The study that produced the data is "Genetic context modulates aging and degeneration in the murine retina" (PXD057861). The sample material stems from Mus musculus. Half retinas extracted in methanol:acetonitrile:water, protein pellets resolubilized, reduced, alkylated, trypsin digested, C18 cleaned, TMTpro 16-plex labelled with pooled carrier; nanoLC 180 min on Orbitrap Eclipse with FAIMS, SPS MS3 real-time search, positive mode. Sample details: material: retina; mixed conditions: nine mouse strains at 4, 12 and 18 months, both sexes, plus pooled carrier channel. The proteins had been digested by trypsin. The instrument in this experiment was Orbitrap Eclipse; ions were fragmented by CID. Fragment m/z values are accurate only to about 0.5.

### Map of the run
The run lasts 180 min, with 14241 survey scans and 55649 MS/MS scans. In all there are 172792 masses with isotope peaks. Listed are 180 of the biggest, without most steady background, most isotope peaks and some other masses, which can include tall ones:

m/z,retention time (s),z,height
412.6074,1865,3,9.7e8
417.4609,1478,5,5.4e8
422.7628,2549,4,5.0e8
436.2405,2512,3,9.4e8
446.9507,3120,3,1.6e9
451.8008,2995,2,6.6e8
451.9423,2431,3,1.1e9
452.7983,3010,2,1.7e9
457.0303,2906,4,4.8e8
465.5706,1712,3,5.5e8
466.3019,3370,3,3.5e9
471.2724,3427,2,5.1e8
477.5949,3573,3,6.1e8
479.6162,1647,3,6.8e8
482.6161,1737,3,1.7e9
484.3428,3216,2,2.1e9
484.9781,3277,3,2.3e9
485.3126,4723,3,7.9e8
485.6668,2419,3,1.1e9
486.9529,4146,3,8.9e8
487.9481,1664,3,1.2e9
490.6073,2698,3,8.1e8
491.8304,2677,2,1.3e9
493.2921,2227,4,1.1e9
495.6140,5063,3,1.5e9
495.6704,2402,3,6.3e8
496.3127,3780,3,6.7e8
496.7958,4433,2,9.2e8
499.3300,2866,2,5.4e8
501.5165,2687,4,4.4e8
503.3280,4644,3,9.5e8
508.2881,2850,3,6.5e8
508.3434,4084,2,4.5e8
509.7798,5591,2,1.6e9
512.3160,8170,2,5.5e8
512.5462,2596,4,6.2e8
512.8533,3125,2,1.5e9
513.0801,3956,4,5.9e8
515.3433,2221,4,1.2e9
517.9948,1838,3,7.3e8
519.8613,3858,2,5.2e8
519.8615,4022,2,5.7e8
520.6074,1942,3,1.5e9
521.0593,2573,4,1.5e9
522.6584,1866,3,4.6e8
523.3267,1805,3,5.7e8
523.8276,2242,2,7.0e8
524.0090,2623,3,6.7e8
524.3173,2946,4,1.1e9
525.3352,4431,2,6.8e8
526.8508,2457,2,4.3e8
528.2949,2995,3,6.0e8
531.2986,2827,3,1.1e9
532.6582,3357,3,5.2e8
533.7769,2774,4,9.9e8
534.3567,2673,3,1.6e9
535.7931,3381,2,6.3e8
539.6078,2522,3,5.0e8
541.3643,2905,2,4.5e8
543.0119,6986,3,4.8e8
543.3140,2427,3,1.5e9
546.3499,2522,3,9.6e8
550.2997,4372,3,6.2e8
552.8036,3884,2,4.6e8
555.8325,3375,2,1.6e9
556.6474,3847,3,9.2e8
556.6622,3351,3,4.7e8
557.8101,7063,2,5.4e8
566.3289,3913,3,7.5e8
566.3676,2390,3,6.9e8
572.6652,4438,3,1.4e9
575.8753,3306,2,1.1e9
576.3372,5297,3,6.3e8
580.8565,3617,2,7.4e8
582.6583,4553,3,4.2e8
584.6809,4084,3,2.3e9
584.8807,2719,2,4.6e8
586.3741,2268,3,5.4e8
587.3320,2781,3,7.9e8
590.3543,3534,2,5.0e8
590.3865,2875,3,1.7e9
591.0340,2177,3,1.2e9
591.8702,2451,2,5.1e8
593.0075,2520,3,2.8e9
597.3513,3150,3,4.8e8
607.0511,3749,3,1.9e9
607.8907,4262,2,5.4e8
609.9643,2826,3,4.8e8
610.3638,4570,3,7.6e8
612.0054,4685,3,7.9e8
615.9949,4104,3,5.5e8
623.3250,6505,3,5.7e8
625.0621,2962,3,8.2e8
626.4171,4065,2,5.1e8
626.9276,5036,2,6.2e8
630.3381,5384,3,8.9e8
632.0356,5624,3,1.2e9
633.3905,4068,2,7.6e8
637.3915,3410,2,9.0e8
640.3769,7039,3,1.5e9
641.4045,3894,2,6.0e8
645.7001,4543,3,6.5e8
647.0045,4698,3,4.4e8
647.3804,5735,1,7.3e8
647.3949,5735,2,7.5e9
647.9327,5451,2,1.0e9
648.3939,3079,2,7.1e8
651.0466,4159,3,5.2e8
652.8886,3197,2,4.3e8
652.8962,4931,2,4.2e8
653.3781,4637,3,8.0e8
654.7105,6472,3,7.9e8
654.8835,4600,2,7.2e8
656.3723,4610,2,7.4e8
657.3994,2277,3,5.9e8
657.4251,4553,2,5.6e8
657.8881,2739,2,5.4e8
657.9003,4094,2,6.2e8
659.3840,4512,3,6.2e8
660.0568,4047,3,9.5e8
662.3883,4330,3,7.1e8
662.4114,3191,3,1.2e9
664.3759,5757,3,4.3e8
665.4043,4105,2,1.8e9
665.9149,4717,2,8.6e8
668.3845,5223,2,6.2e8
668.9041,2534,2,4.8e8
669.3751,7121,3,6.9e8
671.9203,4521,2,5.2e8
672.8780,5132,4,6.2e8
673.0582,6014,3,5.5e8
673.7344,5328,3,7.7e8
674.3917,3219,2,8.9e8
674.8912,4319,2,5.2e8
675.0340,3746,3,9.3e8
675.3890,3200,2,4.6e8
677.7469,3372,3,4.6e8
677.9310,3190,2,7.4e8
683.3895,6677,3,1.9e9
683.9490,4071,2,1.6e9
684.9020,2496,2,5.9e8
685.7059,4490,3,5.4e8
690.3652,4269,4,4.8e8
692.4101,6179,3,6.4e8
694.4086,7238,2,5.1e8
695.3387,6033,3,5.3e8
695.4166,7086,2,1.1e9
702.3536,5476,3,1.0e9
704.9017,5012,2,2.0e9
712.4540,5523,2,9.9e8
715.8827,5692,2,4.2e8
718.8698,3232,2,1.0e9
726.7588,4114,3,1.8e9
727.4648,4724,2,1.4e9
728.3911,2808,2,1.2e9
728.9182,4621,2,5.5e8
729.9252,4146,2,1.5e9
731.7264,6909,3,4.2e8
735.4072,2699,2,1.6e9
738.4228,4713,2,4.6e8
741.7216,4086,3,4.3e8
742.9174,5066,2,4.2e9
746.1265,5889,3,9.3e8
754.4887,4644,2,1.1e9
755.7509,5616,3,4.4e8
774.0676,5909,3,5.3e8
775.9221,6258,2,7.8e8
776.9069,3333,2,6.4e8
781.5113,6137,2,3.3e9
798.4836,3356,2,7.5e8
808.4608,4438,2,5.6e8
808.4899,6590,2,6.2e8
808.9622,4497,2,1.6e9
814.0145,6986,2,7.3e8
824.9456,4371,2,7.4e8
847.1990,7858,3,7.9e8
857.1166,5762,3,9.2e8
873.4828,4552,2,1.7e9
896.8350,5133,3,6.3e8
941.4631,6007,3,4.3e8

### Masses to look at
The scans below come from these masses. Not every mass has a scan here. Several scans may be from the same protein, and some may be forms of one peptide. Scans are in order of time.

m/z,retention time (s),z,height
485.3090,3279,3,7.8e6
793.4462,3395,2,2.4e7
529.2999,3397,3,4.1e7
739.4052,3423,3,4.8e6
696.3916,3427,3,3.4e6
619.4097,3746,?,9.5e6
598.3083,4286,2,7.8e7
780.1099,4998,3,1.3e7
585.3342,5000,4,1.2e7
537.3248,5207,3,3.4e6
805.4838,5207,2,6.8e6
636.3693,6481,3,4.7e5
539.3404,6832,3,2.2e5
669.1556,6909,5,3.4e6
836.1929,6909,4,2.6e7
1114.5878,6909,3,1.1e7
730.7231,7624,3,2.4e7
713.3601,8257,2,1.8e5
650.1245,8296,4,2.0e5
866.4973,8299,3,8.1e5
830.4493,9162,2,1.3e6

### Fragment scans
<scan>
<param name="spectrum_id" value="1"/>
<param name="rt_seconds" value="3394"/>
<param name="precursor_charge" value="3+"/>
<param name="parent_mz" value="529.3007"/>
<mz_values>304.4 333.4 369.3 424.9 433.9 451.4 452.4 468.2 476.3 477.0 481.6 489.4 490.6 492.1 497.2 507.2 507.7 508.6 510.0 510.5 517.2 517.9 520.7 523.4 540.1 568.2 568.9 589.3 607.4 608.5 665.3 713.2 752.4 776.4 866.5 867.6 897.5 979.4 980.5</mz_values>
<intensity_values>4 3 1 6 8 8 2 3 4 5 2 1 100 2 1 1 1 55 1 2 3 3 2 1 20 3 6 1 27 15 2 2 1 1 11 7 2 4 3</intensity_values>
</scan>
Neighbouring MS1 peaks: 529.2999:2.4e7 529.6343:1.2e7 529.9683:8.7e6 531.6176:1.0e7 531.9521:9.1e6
Rank 1: [TMTpro]-C[Carbamidomethyl]EASNIVGK[TMTpro]
Conf.: 0.99
Could also be: none found
From: Cell adhesion molecule 1 (Cadm1, Q8R5M8)
Annotated peaks:
304.4  y3²⁺
424.9  b5-H2O²⁺
433.9  b5²⁺
451.4  y1
452.4  y1 iso1
490.6  b6²⁺
508.6  y2
540.1  b7²⁺
607.4  y3
665.3  b3
752.4  b4
866.5  b5
867.6  b5 iso1
979.4  b6
980.5  b6 iso1

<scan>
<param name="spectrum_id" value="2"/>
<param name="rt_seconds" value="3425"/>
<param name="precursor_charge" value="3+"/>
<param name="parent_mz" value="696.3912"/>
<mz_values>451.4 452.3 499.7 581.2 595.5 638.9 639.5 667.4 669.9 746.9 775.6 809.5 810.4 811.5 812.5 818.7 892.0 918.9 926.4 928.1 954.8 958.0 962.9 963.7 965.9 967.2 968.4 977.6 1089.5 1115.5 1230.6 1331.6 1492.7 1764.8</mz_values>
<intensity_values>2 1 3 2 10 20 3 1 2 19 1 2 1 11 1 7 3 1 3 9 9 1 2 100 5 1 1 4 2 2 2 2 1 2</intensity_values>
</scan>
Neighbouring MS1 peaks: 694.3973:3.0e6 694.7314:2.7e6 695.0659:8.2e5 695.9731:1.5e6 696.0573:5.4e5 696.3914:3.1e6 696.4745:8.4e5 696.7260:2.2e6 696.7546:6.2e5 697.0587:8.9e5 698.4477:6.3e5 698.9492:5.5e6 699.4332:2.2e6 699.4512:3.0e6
Rank 1: [TMTpro]-FNK[TMTpro]YDTDGSK[TMTpro]
Conf.: 0.99
Could also be: none found
From: Actin-related protein 3 (Actr3, Q99JY9)
Annotated peaks:
499.7  b3²⁺
595.5  y3
638.9  b5²⁺
746.9  b7²⁺
811.5  y5
812.5  y5 iso1
818.7  y9²⁺
926.4  y6
1089.5  y7

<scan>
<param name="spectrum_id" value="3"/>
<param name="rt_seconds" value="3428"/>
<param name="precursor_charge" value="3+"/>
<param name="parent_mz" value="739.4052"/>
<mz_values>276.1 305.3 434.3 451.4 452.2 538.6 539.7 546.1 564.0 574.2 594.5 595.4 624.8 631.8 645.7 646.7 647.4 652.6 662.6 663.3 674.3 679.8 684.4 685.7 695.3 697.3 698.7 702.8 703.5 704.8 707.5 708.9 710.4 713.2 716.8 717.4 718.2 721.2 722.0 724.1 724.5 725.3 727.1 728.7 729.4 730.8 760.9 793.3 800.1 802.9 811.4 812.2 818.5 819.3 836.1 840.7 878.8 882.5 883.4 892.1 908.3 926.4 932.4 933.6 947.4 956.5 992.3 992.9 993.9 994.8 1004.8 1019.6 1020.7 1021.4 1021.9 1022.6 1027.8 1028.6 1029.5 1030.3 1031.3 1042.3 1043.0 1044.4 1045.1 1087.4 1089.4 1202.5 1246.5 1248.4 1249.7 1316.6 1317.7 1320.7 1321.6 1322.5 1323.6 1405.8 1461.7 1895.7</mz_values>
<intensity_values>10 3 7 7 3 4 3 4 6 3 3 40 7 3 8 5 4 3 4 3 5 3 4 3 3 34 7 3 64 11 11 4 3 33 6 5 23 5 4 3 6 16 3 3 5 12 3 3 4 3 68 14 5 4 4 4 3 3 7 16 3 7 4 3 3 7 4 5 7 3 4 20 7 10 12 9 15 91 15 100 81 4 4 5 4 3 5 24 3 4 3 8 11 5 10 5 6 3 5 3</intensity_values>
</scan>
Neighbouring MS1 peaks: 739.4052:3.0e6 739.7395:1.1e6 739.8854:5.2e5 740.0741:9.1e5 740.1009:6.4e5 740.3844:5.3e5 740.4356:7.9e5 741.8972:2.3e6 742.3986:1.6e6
Against scan 2, the neutral mass is about 129.04 Da heavier. Recurring here: scan 2's y3, y6, y7 and y9²⁺. Shifted by that mass, divided by the ion's charge: scan 2's b5²⁺ to 703.5 (b6²⁺ here).
Rank 1: [TMTpro]-EFNK[TMTpro]YDTDGSK[TMTpro]
Conf.: 0.99
Could also be: none found
From: Actin-related protein 3 (Actr3, Q99JY9)
Annotated peaks:
451.4  y1
452.2  y1 iso1
595.4  y3
695.3  b3
703.5  b6²⁺
710.4  y4
811.4  y5 or b8²⁺
818.5  y9²⁺
892.1  y10²⁺
926.4  y6
1089.4  y7
1405.8  b6

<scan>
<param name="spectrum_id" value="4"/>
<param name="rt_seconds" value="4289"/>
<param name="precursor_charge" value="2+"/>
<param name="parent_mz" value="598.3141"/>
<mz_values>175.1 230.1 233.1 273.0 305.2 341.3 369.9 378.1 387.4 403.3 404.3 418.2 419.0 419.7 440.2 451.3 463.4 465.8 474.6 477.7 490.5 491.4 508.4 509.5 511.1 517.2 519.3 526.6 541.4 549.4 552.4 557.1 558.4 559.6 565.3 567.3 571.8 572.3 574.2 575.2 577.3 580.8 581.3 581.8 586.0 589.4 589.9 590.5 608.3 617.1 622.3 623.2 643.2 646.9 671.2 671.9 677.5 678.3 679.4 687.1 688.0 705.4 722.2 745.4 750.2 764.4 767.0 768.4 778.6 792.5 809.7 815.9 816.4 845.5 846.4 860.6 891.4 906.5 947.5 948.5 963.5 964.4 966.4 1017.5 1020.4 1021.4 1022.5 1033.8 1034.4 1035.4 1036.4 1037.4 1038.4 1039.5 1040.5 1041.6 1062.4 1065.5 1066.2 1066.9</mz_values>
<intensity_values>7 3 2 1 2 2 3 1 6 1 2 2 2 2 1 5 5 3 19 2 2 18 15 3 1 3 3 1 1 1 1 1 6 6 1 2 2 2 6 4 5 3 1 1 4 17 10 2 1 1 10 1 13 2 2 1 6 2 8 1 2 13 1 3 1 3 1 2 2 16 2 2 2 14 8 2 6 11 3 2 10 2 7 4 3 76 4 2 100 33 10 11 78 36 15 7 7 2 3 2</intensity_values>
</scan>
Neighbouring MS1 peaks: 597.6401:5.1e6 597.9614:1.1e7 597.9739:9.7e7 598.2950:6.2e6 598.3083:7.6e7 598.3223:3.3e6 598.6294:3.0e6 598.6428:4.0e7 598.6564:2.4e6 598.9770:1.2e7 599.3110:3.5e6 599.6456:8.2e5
Rank 1: [TMTpro]-WMGLNDR
Conf.: 0.98
Could also be: none found
From: Gamma-crystallin S (Crygs, O35486)
Annotated peaks:
175.1  y1
404.3  y3
463.4  a1
491.4  b1
517.2  y4
589.4  prec-H2O²⁺
622.3  b2
623.2  b2 iso1
679.4  b3
705.4  y6
792.5  b4
906.5  b5
1021.4  b6
1022.5  b6 iso1

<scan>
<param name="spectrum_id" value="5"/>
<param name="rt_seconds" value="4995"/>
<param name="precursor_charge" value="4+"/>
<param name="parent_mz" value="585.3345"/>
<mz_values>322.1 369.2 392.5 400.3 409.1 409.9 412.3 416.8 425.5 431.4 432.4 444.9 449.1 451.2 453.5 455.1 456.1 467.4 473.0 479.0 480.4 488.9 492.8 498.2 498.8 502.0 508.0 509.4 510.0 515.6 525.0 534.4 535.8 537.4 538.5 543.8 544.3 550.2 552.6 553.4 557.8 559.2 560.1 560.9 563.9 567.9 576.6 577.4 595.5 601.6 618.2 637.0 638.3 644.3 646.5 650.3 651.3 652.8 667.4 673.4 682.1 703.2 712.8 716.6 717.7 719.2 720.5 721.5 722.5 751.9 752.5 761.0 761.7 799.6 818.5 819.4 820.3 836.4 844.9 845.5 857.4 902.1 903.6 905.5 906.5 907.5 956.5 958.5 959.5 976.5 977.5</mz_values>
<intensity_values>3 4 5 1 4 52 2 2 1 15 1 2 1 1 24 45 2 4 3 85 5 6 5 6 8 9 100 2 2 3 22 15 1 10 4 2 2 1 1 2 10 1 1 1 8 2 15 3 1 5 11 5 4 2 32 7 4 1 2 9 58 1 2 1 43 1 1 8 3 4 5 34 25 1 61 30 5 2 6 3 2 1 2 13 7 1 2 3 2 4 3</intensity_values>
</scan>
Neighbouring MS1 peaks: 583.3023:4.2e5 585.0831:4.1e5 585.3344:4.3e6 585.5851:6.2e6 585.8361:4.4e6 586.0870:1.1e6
Rank 1: [TMTpro]-K[TMTpro]PVDWGAASPAIQSFR
Conf.: 0.99
Could also be: none found
From: Gamma-crystallin S (Crygs, O35486)
Annotated peaks:
322.1  y2
409.9  y7²⁺
453.5  y8²⁺
488.9  y9²⁺
537.4  y4
538.5  y4 iso1
618.2  b5²⁺
650.3  y5
682.1  b7²⁺
717.7  b8²⁺
721.5  y6
722.5  y6 iso1
761.0  b9²⁺
818.5  y7
819.4  y7 iso1
905.5  y8
906.5  y8 iso1
976.5  y9
977.5  y9 iso1

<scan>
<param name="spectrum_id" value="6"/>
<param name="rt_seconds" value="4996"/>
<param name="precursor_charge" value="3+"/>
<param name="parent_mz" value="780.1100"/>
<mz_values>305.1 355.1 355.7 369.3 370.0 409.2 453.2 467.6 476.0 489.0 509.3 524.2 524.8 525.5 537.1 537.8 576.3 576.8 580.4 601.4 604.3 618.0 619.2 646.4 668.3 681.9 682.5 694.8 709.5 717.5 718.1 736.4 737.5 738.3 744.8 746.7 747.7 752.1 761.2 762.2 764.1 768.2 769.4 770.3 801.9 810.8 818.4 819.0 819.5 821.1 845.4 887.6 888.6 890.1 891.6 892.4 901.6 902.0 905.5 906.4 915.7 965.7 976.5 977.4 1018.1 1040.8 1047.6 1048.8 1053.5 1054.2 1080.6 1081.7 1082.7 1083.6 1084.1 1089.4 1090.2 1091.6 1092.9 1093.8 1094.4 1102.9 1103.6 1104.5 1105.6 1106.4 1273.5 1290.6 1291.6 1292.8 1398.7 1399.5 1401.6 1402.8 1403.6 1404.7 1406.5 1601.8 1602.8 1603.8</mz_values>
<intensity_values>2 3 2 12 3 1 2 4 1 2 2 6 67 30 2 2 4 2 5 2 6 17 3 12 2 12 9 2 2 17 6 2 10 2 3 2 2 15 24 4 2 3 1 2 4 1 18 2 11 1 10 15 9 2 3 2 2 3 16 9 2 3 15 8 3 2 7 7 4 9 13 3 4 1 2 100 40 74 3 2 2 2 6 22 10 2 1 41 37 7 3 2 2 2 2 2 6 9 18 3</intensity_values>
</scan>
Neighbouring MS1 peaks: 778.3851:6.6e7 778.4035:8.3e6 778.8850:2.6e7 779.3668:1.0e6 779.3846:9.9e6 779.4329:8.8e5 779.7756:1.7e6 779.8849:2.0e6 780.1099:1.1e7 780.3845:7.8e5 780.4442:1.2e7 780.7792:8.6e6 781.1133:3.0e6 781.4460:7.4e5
The same neutral mass as scan 5, in a different charge state and at about the same time. The peaks in common include scan 5's b5²⁺, b7²⁺, b8²⁺, b9²⁺, y7, y8, y8²⁺ and y9.
Rank 1: [TMTpro]-K[TMTpro]PVDWGAASPAIQSFR
Conf.: 0.99
Could also be: none found
From: Gamma-crystallin S (Crygs, O35486)
Annotated peaks:
305.1  y2-NH3
369.3  b1²⁺
453.2  y8²⁺
467.6  b3²⁺
524.2  y10²⁺
618.0  b5²⁺
681.9  b7²⁺
717.5  b8²⁺
737.5  b1
752.1  b9-H2O²⁺
761.2  b9²⁺
818.4  y7
845.4  b11²⁺
901.6  b12²⁺
905.5  y8
906.4  y8 iso1
915.7  b3-H2O
965.7  b13²⁺
976.5  y9
977.4  y9 iso1
1047.6  y10
1082.7  b15²⁺
1104.5  y11
1105.6  y11 iso1
1290.6  y12
1291.6  y12 iso1
1601.8  y15

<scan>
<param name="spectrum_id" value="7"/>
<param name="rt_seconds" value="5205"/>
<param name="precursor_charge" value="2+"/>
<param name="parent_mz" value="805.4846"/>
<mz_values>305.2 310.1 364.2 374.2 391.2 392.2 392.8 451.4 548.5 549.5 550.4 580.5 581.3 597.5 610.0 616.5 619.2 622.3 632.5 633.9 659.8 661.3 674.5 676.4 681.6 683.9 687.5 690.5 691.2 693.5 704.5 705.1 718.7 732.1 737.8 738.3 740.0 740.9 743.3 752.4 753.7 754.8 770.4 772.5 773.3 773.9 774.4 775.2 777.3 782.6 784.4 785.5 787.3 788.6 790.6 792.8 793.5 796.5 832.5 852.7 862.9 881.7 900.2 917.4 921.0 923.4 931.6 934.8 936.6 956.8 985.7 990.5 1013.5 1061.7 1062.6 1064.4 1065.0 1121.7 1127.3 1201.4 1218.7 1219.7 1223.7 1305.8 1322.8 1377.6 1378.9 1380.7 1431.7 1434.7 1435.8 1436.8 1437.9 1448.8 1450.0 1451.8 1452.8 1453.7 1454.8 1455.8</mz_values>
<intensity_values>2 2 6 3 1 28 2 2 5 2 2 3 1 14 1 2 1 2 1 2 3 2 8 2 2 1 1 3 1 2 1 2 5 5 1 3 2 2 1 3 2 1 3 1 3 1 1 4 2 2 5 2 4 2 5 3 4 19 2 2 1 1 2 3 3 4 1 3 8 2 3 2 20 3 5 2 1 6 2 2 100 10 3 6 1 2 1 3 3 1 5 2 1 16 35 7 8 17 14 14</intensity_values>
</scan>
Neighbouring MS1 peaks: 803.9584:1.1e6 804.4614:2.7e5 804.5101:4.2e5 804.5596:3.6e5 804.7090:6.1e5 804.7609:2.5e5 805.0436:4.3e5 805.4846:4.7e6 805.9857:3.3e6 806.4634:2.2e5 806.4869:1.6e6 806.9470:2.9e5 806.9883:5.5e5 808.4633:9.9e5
Rank 1: [TMTpro]-SPGQEPIPIVLR
Conf.: 0.99
Could also be: none found
From: a variant or close relative of Rho GTPase-activating protein 1 (Arhgap1, Q5FWK3)
Annotated peaks:
364.2  a1
392.2  b1
580.5  y5-NH3
581.3  y5-NH3 iso1
597.5  y5
693.5  y6-NH3
796.5  prec-H2O²⁺
936.6  y8
1013.5  b7
1121.7  y10
1218.7  y11
1219.7  y11 iso1
1223.7  b9
1305.8  b10-NH3
1435.8  b11
1436.8  b11 iso1

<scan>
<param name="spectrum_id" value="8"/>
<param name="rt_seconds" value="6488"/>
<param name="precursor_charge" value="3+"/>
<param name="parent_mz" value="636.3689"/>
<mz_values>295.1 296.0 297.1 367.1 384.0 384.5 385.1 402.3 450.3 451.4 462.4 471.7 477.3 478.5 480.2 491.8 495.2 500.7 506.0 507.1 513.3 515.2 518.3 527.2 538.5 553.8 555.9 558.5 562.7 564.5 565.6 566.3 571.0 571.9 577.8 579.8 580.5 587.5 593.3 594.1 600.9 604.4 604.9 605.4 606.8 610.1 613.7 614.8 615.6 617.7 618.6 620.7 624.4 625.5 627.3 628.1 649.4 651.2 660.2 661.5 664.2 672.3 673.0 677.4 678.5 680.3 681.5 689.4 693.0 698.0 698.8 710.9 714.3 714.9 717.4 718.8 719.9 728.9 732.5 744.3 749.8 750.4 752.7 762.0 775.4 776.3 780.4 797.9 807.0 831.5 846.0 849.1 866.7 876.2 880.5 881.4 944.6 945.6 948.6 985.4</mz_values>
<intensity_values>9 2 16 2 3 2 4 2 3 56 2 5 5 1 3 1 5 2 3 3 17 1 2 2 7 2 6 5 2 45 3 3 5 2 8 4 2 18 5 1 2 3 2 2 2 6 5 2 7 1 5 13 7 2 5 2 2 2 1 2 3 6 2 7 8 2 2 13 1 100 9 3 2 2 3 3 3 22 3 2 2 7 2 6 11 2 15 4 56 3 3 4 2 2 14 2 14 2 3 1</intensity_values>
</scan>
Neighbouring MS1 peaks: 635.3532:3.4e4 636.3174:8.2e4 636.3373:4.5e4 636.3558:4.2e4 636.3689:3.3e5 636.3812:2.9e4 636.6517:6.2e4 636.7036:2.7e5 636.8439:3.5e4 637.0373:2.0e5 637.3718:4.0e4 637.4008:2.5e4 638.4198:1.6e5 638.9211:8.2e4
Rank 1: [Acetyl]-SSPAQPAVPAPLANLK[TMTpro]
Conf.: 0.99
Could also be: none found
From: Aldehyde dehydrogenase, cytosolic 1 (Aldh1a7, O35945)
Annotated peaks:
385.1  b4
451.4  y1
513.3  b5
564.5  y2
565.6  y2 iso1
678.5  y3
681.5  b7
698.0  y11²⁺
728.9  b15²⁺
780.4  b8
880.5  y15-H2O²⁺
948.6  b10

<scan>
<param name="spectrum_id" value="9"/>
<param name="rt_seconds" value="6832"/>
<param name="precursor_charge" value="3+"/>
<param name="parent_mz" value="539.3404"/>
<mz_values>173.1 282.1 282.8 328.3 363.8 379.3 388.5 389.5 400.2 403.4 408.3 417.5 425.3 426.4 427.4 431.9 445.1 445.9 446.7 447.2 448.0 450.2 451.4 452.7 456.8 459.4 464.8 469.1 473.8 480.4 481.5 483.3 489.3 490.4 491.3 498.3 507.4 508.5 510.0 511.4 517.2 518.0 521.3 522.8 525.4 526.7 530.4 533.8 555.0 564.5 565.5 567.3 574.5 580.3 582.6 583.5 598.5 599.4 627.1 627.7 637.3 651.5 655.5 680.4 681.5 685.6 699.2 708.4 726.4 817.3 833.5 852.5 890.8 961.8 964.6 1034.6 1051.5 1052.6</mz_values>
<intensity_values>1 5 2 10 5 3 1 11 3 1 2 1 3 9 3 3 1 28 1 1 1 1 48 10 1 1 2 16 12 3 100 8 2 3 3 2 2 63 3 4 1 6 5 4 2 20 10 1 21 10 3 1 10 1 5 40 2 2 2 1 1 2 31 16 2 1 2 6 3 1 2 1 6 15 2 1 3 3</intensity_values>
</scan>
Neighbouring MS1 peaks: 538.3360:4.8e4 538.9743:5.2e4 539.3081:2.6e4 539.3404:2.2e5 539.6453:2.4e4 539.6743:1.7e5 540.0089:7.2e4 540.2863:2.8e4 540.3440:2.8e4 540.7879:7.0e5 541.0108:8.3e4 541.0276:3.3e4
Rank 1: [TMTpro]-YVLPLAFGK[TMTpro]
Conf.: 0.99
Could also be: none found
From: Solute carrier family 35 member E1 (Slc35e1, Q8CD26)
Annotated peaks:
328.3  y3²⁺
363.8  y4²⁺
389.5  b4²⁺
445.9  b5²⁺
451.4  y1
469.1  y6²⁺
481.5  b6²⁺
490.4  y2-H2O
508.5  y2
555.0  b7²⁺
574.5  b8-H2O²⁺
583.5  b8²⁺
655.5  y3
680.4  b3
681.5  b3 iso1
726.4  y4
890.8  b5
961.8  b6

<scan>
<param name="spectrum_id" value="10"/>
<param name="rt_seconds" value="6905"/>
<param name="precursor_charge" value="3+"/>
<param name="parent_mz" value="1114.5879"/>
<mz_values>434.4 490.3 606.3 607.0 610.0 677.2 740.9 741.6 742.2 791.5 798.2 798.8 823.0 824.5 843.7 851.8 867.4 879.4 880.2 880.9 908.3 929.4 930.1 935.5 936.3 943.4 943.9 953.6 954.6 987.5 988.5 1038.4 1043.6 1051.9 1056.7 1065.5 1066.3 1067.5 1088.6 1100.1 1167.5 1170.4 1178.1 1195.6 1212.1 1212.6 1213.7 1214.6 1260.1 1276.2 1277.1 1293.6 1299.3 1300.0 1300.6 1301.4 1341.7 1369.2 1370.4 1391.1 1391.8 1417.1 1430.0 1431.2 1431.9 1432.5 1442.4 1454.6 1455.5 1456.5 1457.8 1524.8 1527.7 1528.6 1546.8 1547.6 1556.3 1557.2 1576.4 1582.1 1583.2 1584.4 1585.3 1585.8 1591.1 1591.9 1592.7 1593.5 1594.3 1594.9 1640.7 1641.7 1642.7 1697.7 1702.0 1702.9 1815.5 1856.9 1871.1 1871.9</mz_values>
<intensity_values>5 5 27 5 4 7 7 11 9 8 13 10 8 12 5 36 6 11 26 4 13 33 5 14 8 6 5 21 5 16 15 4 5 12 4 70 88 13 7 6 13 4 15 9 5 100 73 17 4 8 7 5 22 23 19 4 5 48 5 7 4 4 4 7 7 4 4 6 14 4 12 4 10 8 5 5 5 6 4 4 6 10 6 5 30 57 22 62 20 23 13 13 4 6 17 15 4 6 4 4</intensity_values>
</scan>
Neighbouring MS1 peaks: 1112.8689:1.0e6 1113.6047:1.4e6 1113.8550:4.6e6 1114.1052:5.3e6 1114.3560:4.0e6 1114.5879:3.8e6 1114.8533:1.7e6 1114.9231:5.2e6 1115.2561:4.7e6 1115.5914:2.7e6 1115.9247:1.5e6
Rank 1: [TMTpro]-EGDAFELTC[Carbamidomethyl]EAIGK[TMTpro]PQPVMVTWVR
Conf.: 0.99
Could also be: none found
From: Cell adhesion molecule 1 (Cadm1, Q8R5M8)
Annotated peaks:
434.4  b1
606.3  b3
677.2  b4
791.5  y6
823.0  y11²⁺
851.8  y12²⁺
908.3  y13²⁺
953.6  b6
954.6  b6 iso1
987.5  y8
1065.5  b14²⁺
1167.5  b8
1178.1  b16²⁺
1195.6  y10-NH3 or y18²⁺
1212.6  y10
1213.7  y10 iso1
1276.2  b18²⁺
1341.7  b19²⁺
1369.2  y21²⁺
1391.1  b20²⁺
1454.6  y23²⁺
1527.7  b11
1528.6  b11 iso1
1584.4  b23²⁺
1640.7  b12
1641.7  b12 iso1
1697.7  b13
1702.0  y12
1702.9  y12 iso1

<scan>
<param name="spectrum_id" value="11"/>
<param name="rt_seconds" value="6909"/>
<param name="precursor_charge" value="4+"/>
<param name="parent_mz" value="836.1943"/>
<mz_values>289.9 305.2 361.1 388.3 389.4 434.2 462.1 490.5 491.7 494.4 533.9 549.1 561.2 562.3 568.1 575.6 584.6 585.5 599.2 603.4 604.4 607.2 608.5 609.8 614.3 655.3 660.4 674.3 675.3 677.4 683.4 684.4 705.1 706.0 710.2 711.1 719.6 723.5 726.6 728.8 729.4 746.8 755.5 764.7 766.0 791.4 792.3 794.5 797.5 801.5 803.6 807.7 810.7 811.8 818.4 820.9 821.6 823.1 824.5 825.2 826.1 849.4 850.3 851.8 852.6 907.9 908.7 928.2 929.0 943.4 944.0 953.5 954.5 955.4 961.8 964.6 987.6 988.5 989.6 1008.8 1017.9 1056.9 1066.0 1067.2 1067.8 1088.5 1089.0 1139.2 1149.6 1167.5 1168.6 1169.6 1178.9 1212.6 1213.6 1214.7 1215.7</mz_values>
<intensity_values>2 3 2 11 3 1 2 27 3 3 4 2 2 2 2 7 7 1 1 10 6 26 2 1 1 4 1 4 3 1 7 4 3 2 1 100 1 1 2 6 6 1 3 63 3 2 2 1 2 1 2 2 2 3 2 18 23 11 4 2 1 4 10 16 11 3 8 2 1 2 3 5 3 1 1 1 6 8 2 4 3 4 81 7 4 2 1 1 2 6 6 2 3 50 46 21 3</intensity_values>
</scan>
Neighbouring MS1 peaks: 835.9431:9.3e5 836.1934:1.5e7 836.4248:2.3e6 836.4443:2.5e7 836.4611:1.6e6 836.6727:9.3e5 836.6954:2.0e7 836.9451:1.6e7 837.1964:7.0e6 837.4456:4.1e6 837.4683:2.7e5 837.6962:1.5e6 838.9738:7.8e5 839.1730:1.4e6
Same neutral mass as scan 10, at another charge and at about the same time. Shared peaks include that scan's b6, b8, y8, y10, y11²⁺, y12²⁺ and y13²⁺.
Rank 1: [TMTpro]-EGDAFELTC[Carbamidomethyl]EAIGK[TMTpro]PQPVMVTWVR
Conf.: 0.99
Could also be: none found
From: Cell adhesion molecule 1 (Cadm1, Q8R5M8)
Annotated peaks:
561.2  y4
607.2  y10²⁺
820.9  b12²⁺
823.1  y11²⁺
824.5  b5
849.4  b13²⁺
851.8  y12²⁺
907.9  y13²⁺
953.5  b6
954.5  b6 iso1
987.6  y8
1066.0  b14²⁺
1167.5  b8
1168.6  b8 iso1
1212.6  y10
1213.6  y10 iso1

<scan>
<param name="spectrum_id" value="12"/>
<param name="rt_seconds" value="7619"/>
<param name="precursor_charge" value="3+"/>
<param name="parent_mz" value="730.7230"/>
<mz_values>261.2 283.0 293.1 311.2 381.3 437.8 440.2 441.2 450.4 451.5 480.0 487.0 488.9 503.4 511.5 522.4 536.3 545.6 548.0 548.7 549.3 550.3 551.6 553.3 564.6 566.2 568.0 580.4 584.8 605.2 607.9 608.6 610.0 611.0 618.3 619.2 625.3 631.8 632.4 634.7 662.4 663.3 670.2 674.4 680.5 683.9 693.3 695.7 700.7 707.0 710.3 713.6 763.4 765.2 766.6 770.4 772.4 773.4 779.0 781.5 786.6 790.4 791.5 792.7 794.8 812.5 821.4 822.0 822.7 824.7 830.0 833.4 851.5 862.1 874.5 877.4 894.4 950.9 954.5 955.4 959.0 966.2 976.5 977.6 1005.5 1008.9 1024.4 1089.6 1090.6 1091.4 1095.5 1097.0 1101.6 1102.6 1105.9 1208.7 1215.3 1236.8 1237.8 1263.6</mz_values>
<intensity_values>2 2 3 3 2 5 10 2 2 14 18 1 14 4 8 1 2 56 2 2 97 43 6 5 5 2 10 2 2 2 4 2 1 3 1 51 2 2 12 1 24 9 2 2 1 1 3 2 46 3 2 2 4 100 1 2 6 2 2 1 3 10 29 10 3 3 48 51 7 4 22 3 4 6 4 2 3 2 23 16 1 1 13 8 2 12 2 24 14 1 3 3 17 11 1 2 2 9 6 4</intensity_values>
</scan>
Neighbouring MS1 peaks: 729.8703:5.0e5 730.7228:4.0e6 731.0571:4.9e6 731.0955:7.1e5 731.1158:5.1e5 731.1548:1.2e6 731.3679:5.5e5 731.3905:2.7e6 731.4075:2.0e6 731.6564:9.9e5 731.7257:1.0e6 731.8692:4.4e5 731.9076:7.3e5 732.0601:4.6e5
Rank 1: [TMTpro]-VVEGTWIFYELPNYR
Conf.: 0.99
Could also be: none found
From: Gamma-crystallin S (Crygs, O35486)
Annotated peaks:
488.9  b6²⁺
503.4  b2
536.3  b7-H2O²⁺
545.6  b7²⁺
549.3  y4
550.3  y4 iso1
607.9  y9²⁺
619.2  b8²⁺
632.4  b3
662.4  y5
663.3  y5 iso1
700.7  b9²⁺ or y10²⁺
765.2  b10²⁺
772.4  b5-H2O
773.4  b5-H2O iso1
790.4  b5
791.5  y6
812.5  b11-H2O²⁺
821.4  b11²⁺
954.5  y7
955.4  y7 iso1
976.5  b6
977.6  b6 iso1
1008.9  b14²⁺
1089.6  b7
1090.6  b7 iso1
1101.6  y8
1102.6  y8 iso1
1236.8  b8
1237.8  b8 iso1

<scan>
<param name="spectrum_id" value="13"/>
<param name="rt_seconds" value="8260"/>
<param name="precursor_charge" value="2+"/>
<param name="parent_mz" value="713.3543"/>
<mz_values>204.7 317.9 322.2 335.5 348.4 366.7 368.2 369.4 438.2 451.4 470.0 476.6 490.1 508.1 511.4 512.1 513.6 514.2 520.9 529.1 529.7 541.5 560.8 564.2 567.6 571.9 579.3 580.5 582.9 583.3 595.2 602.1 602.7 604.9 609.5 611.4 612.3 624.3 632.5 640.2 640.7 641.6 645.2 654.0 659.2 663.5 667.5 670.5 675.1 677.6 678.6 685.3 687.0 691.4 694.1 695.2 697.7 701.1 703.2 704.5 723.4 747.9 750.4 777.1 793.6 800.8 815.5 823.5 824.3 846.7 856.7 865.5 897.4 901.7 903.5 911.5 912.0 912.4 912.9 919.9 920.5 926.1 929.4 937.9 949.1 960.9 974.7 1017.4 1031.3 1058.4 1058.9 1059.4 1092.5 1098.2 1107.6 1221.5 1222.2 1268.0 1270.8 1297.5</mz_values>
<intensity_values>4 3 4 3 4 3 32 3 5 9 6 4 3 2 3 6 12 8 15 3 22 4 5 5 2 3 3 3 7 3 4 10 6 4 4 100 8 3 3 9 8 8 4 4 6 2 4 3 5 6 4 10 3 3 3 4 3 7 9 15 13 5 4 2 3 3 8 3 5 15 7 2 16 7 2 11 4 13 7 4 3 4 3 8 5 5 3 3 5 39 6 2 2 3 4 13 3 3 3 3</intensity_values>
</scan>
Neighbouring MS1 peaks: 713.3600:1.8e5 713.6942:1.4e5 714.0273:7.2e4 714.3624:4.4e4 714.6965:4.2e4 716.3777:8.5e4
Rank 1: [TMTpro]-GDFVTSFYW
Conf.: 0.99
Could also be: none found
From: Prostaglandin reductase 2 (Ptgr2, Q8VDQ1)
Annotated peaks:
368.2  y2
369.4  y2 iso1
602.1  y4
624.3  b3
685.3  y5-H2O
703.2  y5
704.5  prec-H2O²⁺
723.4  b4
824.3  b5
911.5  b6
1058.4  b7
1221.5  b8

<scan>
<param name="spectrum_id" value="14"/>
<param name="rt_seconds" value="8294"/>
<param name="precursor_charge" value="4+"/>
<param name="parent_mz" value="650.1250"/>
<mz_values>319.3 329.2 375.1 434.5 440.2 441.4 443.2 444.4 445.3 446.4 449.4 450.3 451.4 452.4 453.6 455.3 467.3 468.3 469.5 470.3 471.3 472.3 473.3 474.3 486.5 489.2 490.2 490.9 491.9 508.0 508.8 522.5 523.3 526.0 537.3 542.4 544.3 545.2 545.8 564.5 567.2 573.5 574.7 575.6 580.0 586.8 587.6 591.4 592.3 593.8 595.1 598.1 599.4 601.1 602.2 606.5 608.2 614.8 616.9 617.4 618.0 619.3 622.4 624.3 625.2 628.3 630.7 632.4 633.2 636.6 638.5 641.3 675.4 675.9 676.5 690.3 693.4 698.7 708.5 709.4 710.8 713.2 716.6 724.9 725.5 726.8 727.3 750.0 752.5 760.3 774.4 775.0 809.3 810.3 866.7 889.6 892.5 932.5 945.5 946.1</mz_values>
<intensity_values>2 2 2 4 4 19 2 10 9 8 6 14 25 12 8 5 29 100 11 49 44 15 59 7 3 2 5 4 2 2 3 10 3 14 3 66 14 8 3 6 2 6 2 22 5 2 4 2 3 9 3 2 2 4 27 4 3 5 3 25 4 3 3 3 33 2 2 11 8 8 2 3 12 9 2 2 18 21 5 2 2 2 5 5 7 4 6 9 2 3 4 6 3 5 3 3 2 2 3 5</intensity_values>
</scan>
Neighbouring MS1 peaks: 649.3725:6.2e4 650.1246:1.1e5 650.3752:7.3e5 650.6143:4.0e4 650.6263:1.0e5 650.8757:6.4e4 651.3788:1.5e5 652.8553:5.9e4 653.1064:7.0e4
Rank 1: [TMTpro]-MTNTNLAVVFGPNLLWAK[TMTpro]
Conf.: 0.90
Could also be: none found
From: Rho GTPase-activating protein 1 (Arhgap1, Q5FWK3)
Annotated peaks:
451.4  y1
522.5  y2
523.3  y2 iso1
526.0  b7²⁺
537.3  b2
625.2  b9²⁺
675.4  y9²⁺
698.7  b10²⁺
708.5  y3
709.4  y3 iso1
752.5  b4

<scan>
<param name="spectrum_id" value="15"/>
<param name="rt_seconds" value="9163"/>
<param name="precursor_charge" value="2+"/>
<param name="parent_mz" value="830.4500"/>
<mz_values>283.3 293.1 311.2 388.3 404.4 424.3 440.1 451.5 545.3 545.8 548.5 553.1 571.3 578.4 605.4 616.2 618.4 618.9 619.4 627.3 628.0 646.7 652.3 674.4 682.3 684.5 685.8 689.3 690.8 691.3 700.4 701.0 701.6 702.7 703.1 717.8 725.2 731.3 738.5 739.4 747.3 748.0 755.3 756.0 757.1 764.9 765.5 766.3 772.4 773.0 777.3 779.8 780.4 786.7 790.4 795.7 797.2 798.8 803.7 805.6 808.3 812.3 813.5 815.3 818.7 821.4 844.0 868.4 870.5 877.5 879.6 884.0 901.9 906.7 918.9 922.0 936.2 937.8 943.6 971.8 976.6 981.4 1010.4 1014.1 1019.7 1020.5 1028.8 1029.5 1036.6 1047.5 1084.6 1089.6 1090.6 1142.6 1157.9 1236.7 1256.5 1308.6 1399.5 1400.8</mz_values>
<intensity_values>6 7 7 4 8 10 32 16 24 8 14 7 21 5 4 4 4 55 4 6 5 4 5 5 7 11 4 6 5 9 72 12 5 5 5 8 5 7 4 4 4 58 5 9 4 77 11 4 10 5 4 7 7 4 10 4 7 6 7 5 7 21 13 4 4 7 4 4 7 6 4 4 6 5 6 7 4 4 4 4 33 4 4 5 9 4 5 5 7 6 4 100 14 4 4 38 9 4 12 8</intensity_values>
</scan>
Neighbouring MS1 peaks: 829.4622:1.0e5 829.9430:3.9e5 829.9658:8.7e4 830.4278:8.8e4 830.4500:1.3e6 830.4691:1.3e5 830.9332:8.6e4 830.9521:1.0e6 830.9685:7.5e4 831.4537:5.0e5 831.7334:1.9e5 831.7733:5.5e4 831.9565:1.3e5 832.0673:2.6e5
Against scan 12, this peptide measures about 530.26 Da lighter. Recurring here: scan 12's b5, b6, b7 and b8. Shifted by that mass: that scan's y7 to 424.3 (y3 here), y8 to 571.3 (y4 here).
Rank 1: [TMTpro]-VVEGTWIFYEL
Conf.: 0.99
Could also be: none found
From: Gamma-crystallin S (Crygs, O35486)
Annotated peaks:
404.4  b1
424.3  y3
571.3  y4
684.5  y5
689.3  b4
772.4  b5-H2O
790.4  b5
870.5  y6
976.6  b6
1010.4  y8-H2O
1089.6  b7
1090.6  b7 iso1
1236.7  b8
1256.5  y10
1399.5  b9

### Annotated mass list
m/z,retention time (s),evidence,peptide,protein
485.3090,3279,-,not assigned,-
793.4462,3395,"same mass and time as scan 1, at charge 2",[TMTpro]-C[Carbamidomethyl]EASNIVGK[TMTpro],Cadm1
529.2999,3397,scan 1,[TMTpro]-C[Carbamidomethyl]EASNIVGK[TMTpro],Cadm1
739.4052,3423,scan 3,[TMTpro]-EFNK[TMTpro]YDTDGSK[TMTpro],Actr3
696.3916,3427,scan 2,[TMTpro]-FNK[TMTpro]YDTDGSK[TMTpro],Actr3
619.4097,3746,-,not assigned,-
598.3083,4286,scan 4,[TMTpro]-WMGLNDR,Crygs
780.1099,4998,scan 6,[TMTpro]-K[TMTpro]PVDWGAASPAIQSFR,Crygs
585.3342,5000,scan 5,[TMTpro]-K[TMTpro]PVDWGAASPAIQSFR,Crygs
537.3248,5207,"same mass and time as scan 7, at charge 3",[TMTpro]-SPGQEPIPIVLR,a variant or close relative of Arhgap1
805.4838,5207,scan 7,[TMTpro]-SPGQEPIPIVLR,a variant or close relative of Arhgap1
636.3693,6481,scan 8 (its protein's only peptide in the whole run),[Acetyl]-SSPAQPAVPAPLANLK[TMTpro],Aldh1a7 (rests on one peptide)
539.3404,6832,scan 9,[TMTpro]-YVLPLAFGK[TMTpro],Slc35e1
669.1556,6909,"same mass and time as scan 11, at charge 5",[TMTpro]-EGDAFELTC[Carbamidomethyl]EAIGK[TMTpro]PQPVMVTWVR,Cadm1
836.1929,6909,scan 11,[TMTpro]-EGDAFELTC[Carbamidomethyl]EAIGK[TMTpro]PQPVMVTWVR,Cadm1
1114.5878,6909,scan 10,[TMTpro]-EGDAFELTC[Carbamidomethyl]EAIGK[TMTpro]PQPVMVTWVR,Cadm1
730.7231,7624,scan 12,[TMTpro]-VVEGTWIFYELPNYR,Crygs
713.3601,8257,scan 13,[TMTpro]-GDFVTSFYW,Ptgr2
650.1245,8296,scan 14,[TMTpro]-MTNTNLAVVFGPNLLWAK[TMTpro],Arhgap1
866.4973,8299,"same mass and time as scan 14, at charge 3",[TMTpro]-MTNTNLAVVFGPNLLWAK[TMTpro],Arhgap1
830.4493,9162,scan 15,[TMTpro]-VVEGTWIFYEL,Crygs

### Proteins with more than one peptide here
- Scans 1, 10 and 11: 2 peptides of Cell adhesion molecule 1 (Cadm1, Q8R5M8). These scans cover residues 262-285 and 316-324 of its 456 residues.
- Scans 2 and 3: 2 peptides of Actin-related protein 3 (Actr3, Q99JY9). These scans cover residues 241-251 of its 418 residues.
- Scans 4, 5, 6, 12 and 15: 4 peptides of Gamma-crystallin S (Crygs, O35486). These scans cover residues 73-79, 132-146 and 159-174 of its 178 residues.
- Scans 7 and 14: 2 peptides of Rho GTPase-activating protein 1 (Arhgap1, Q5FWK3) or of its close relatives.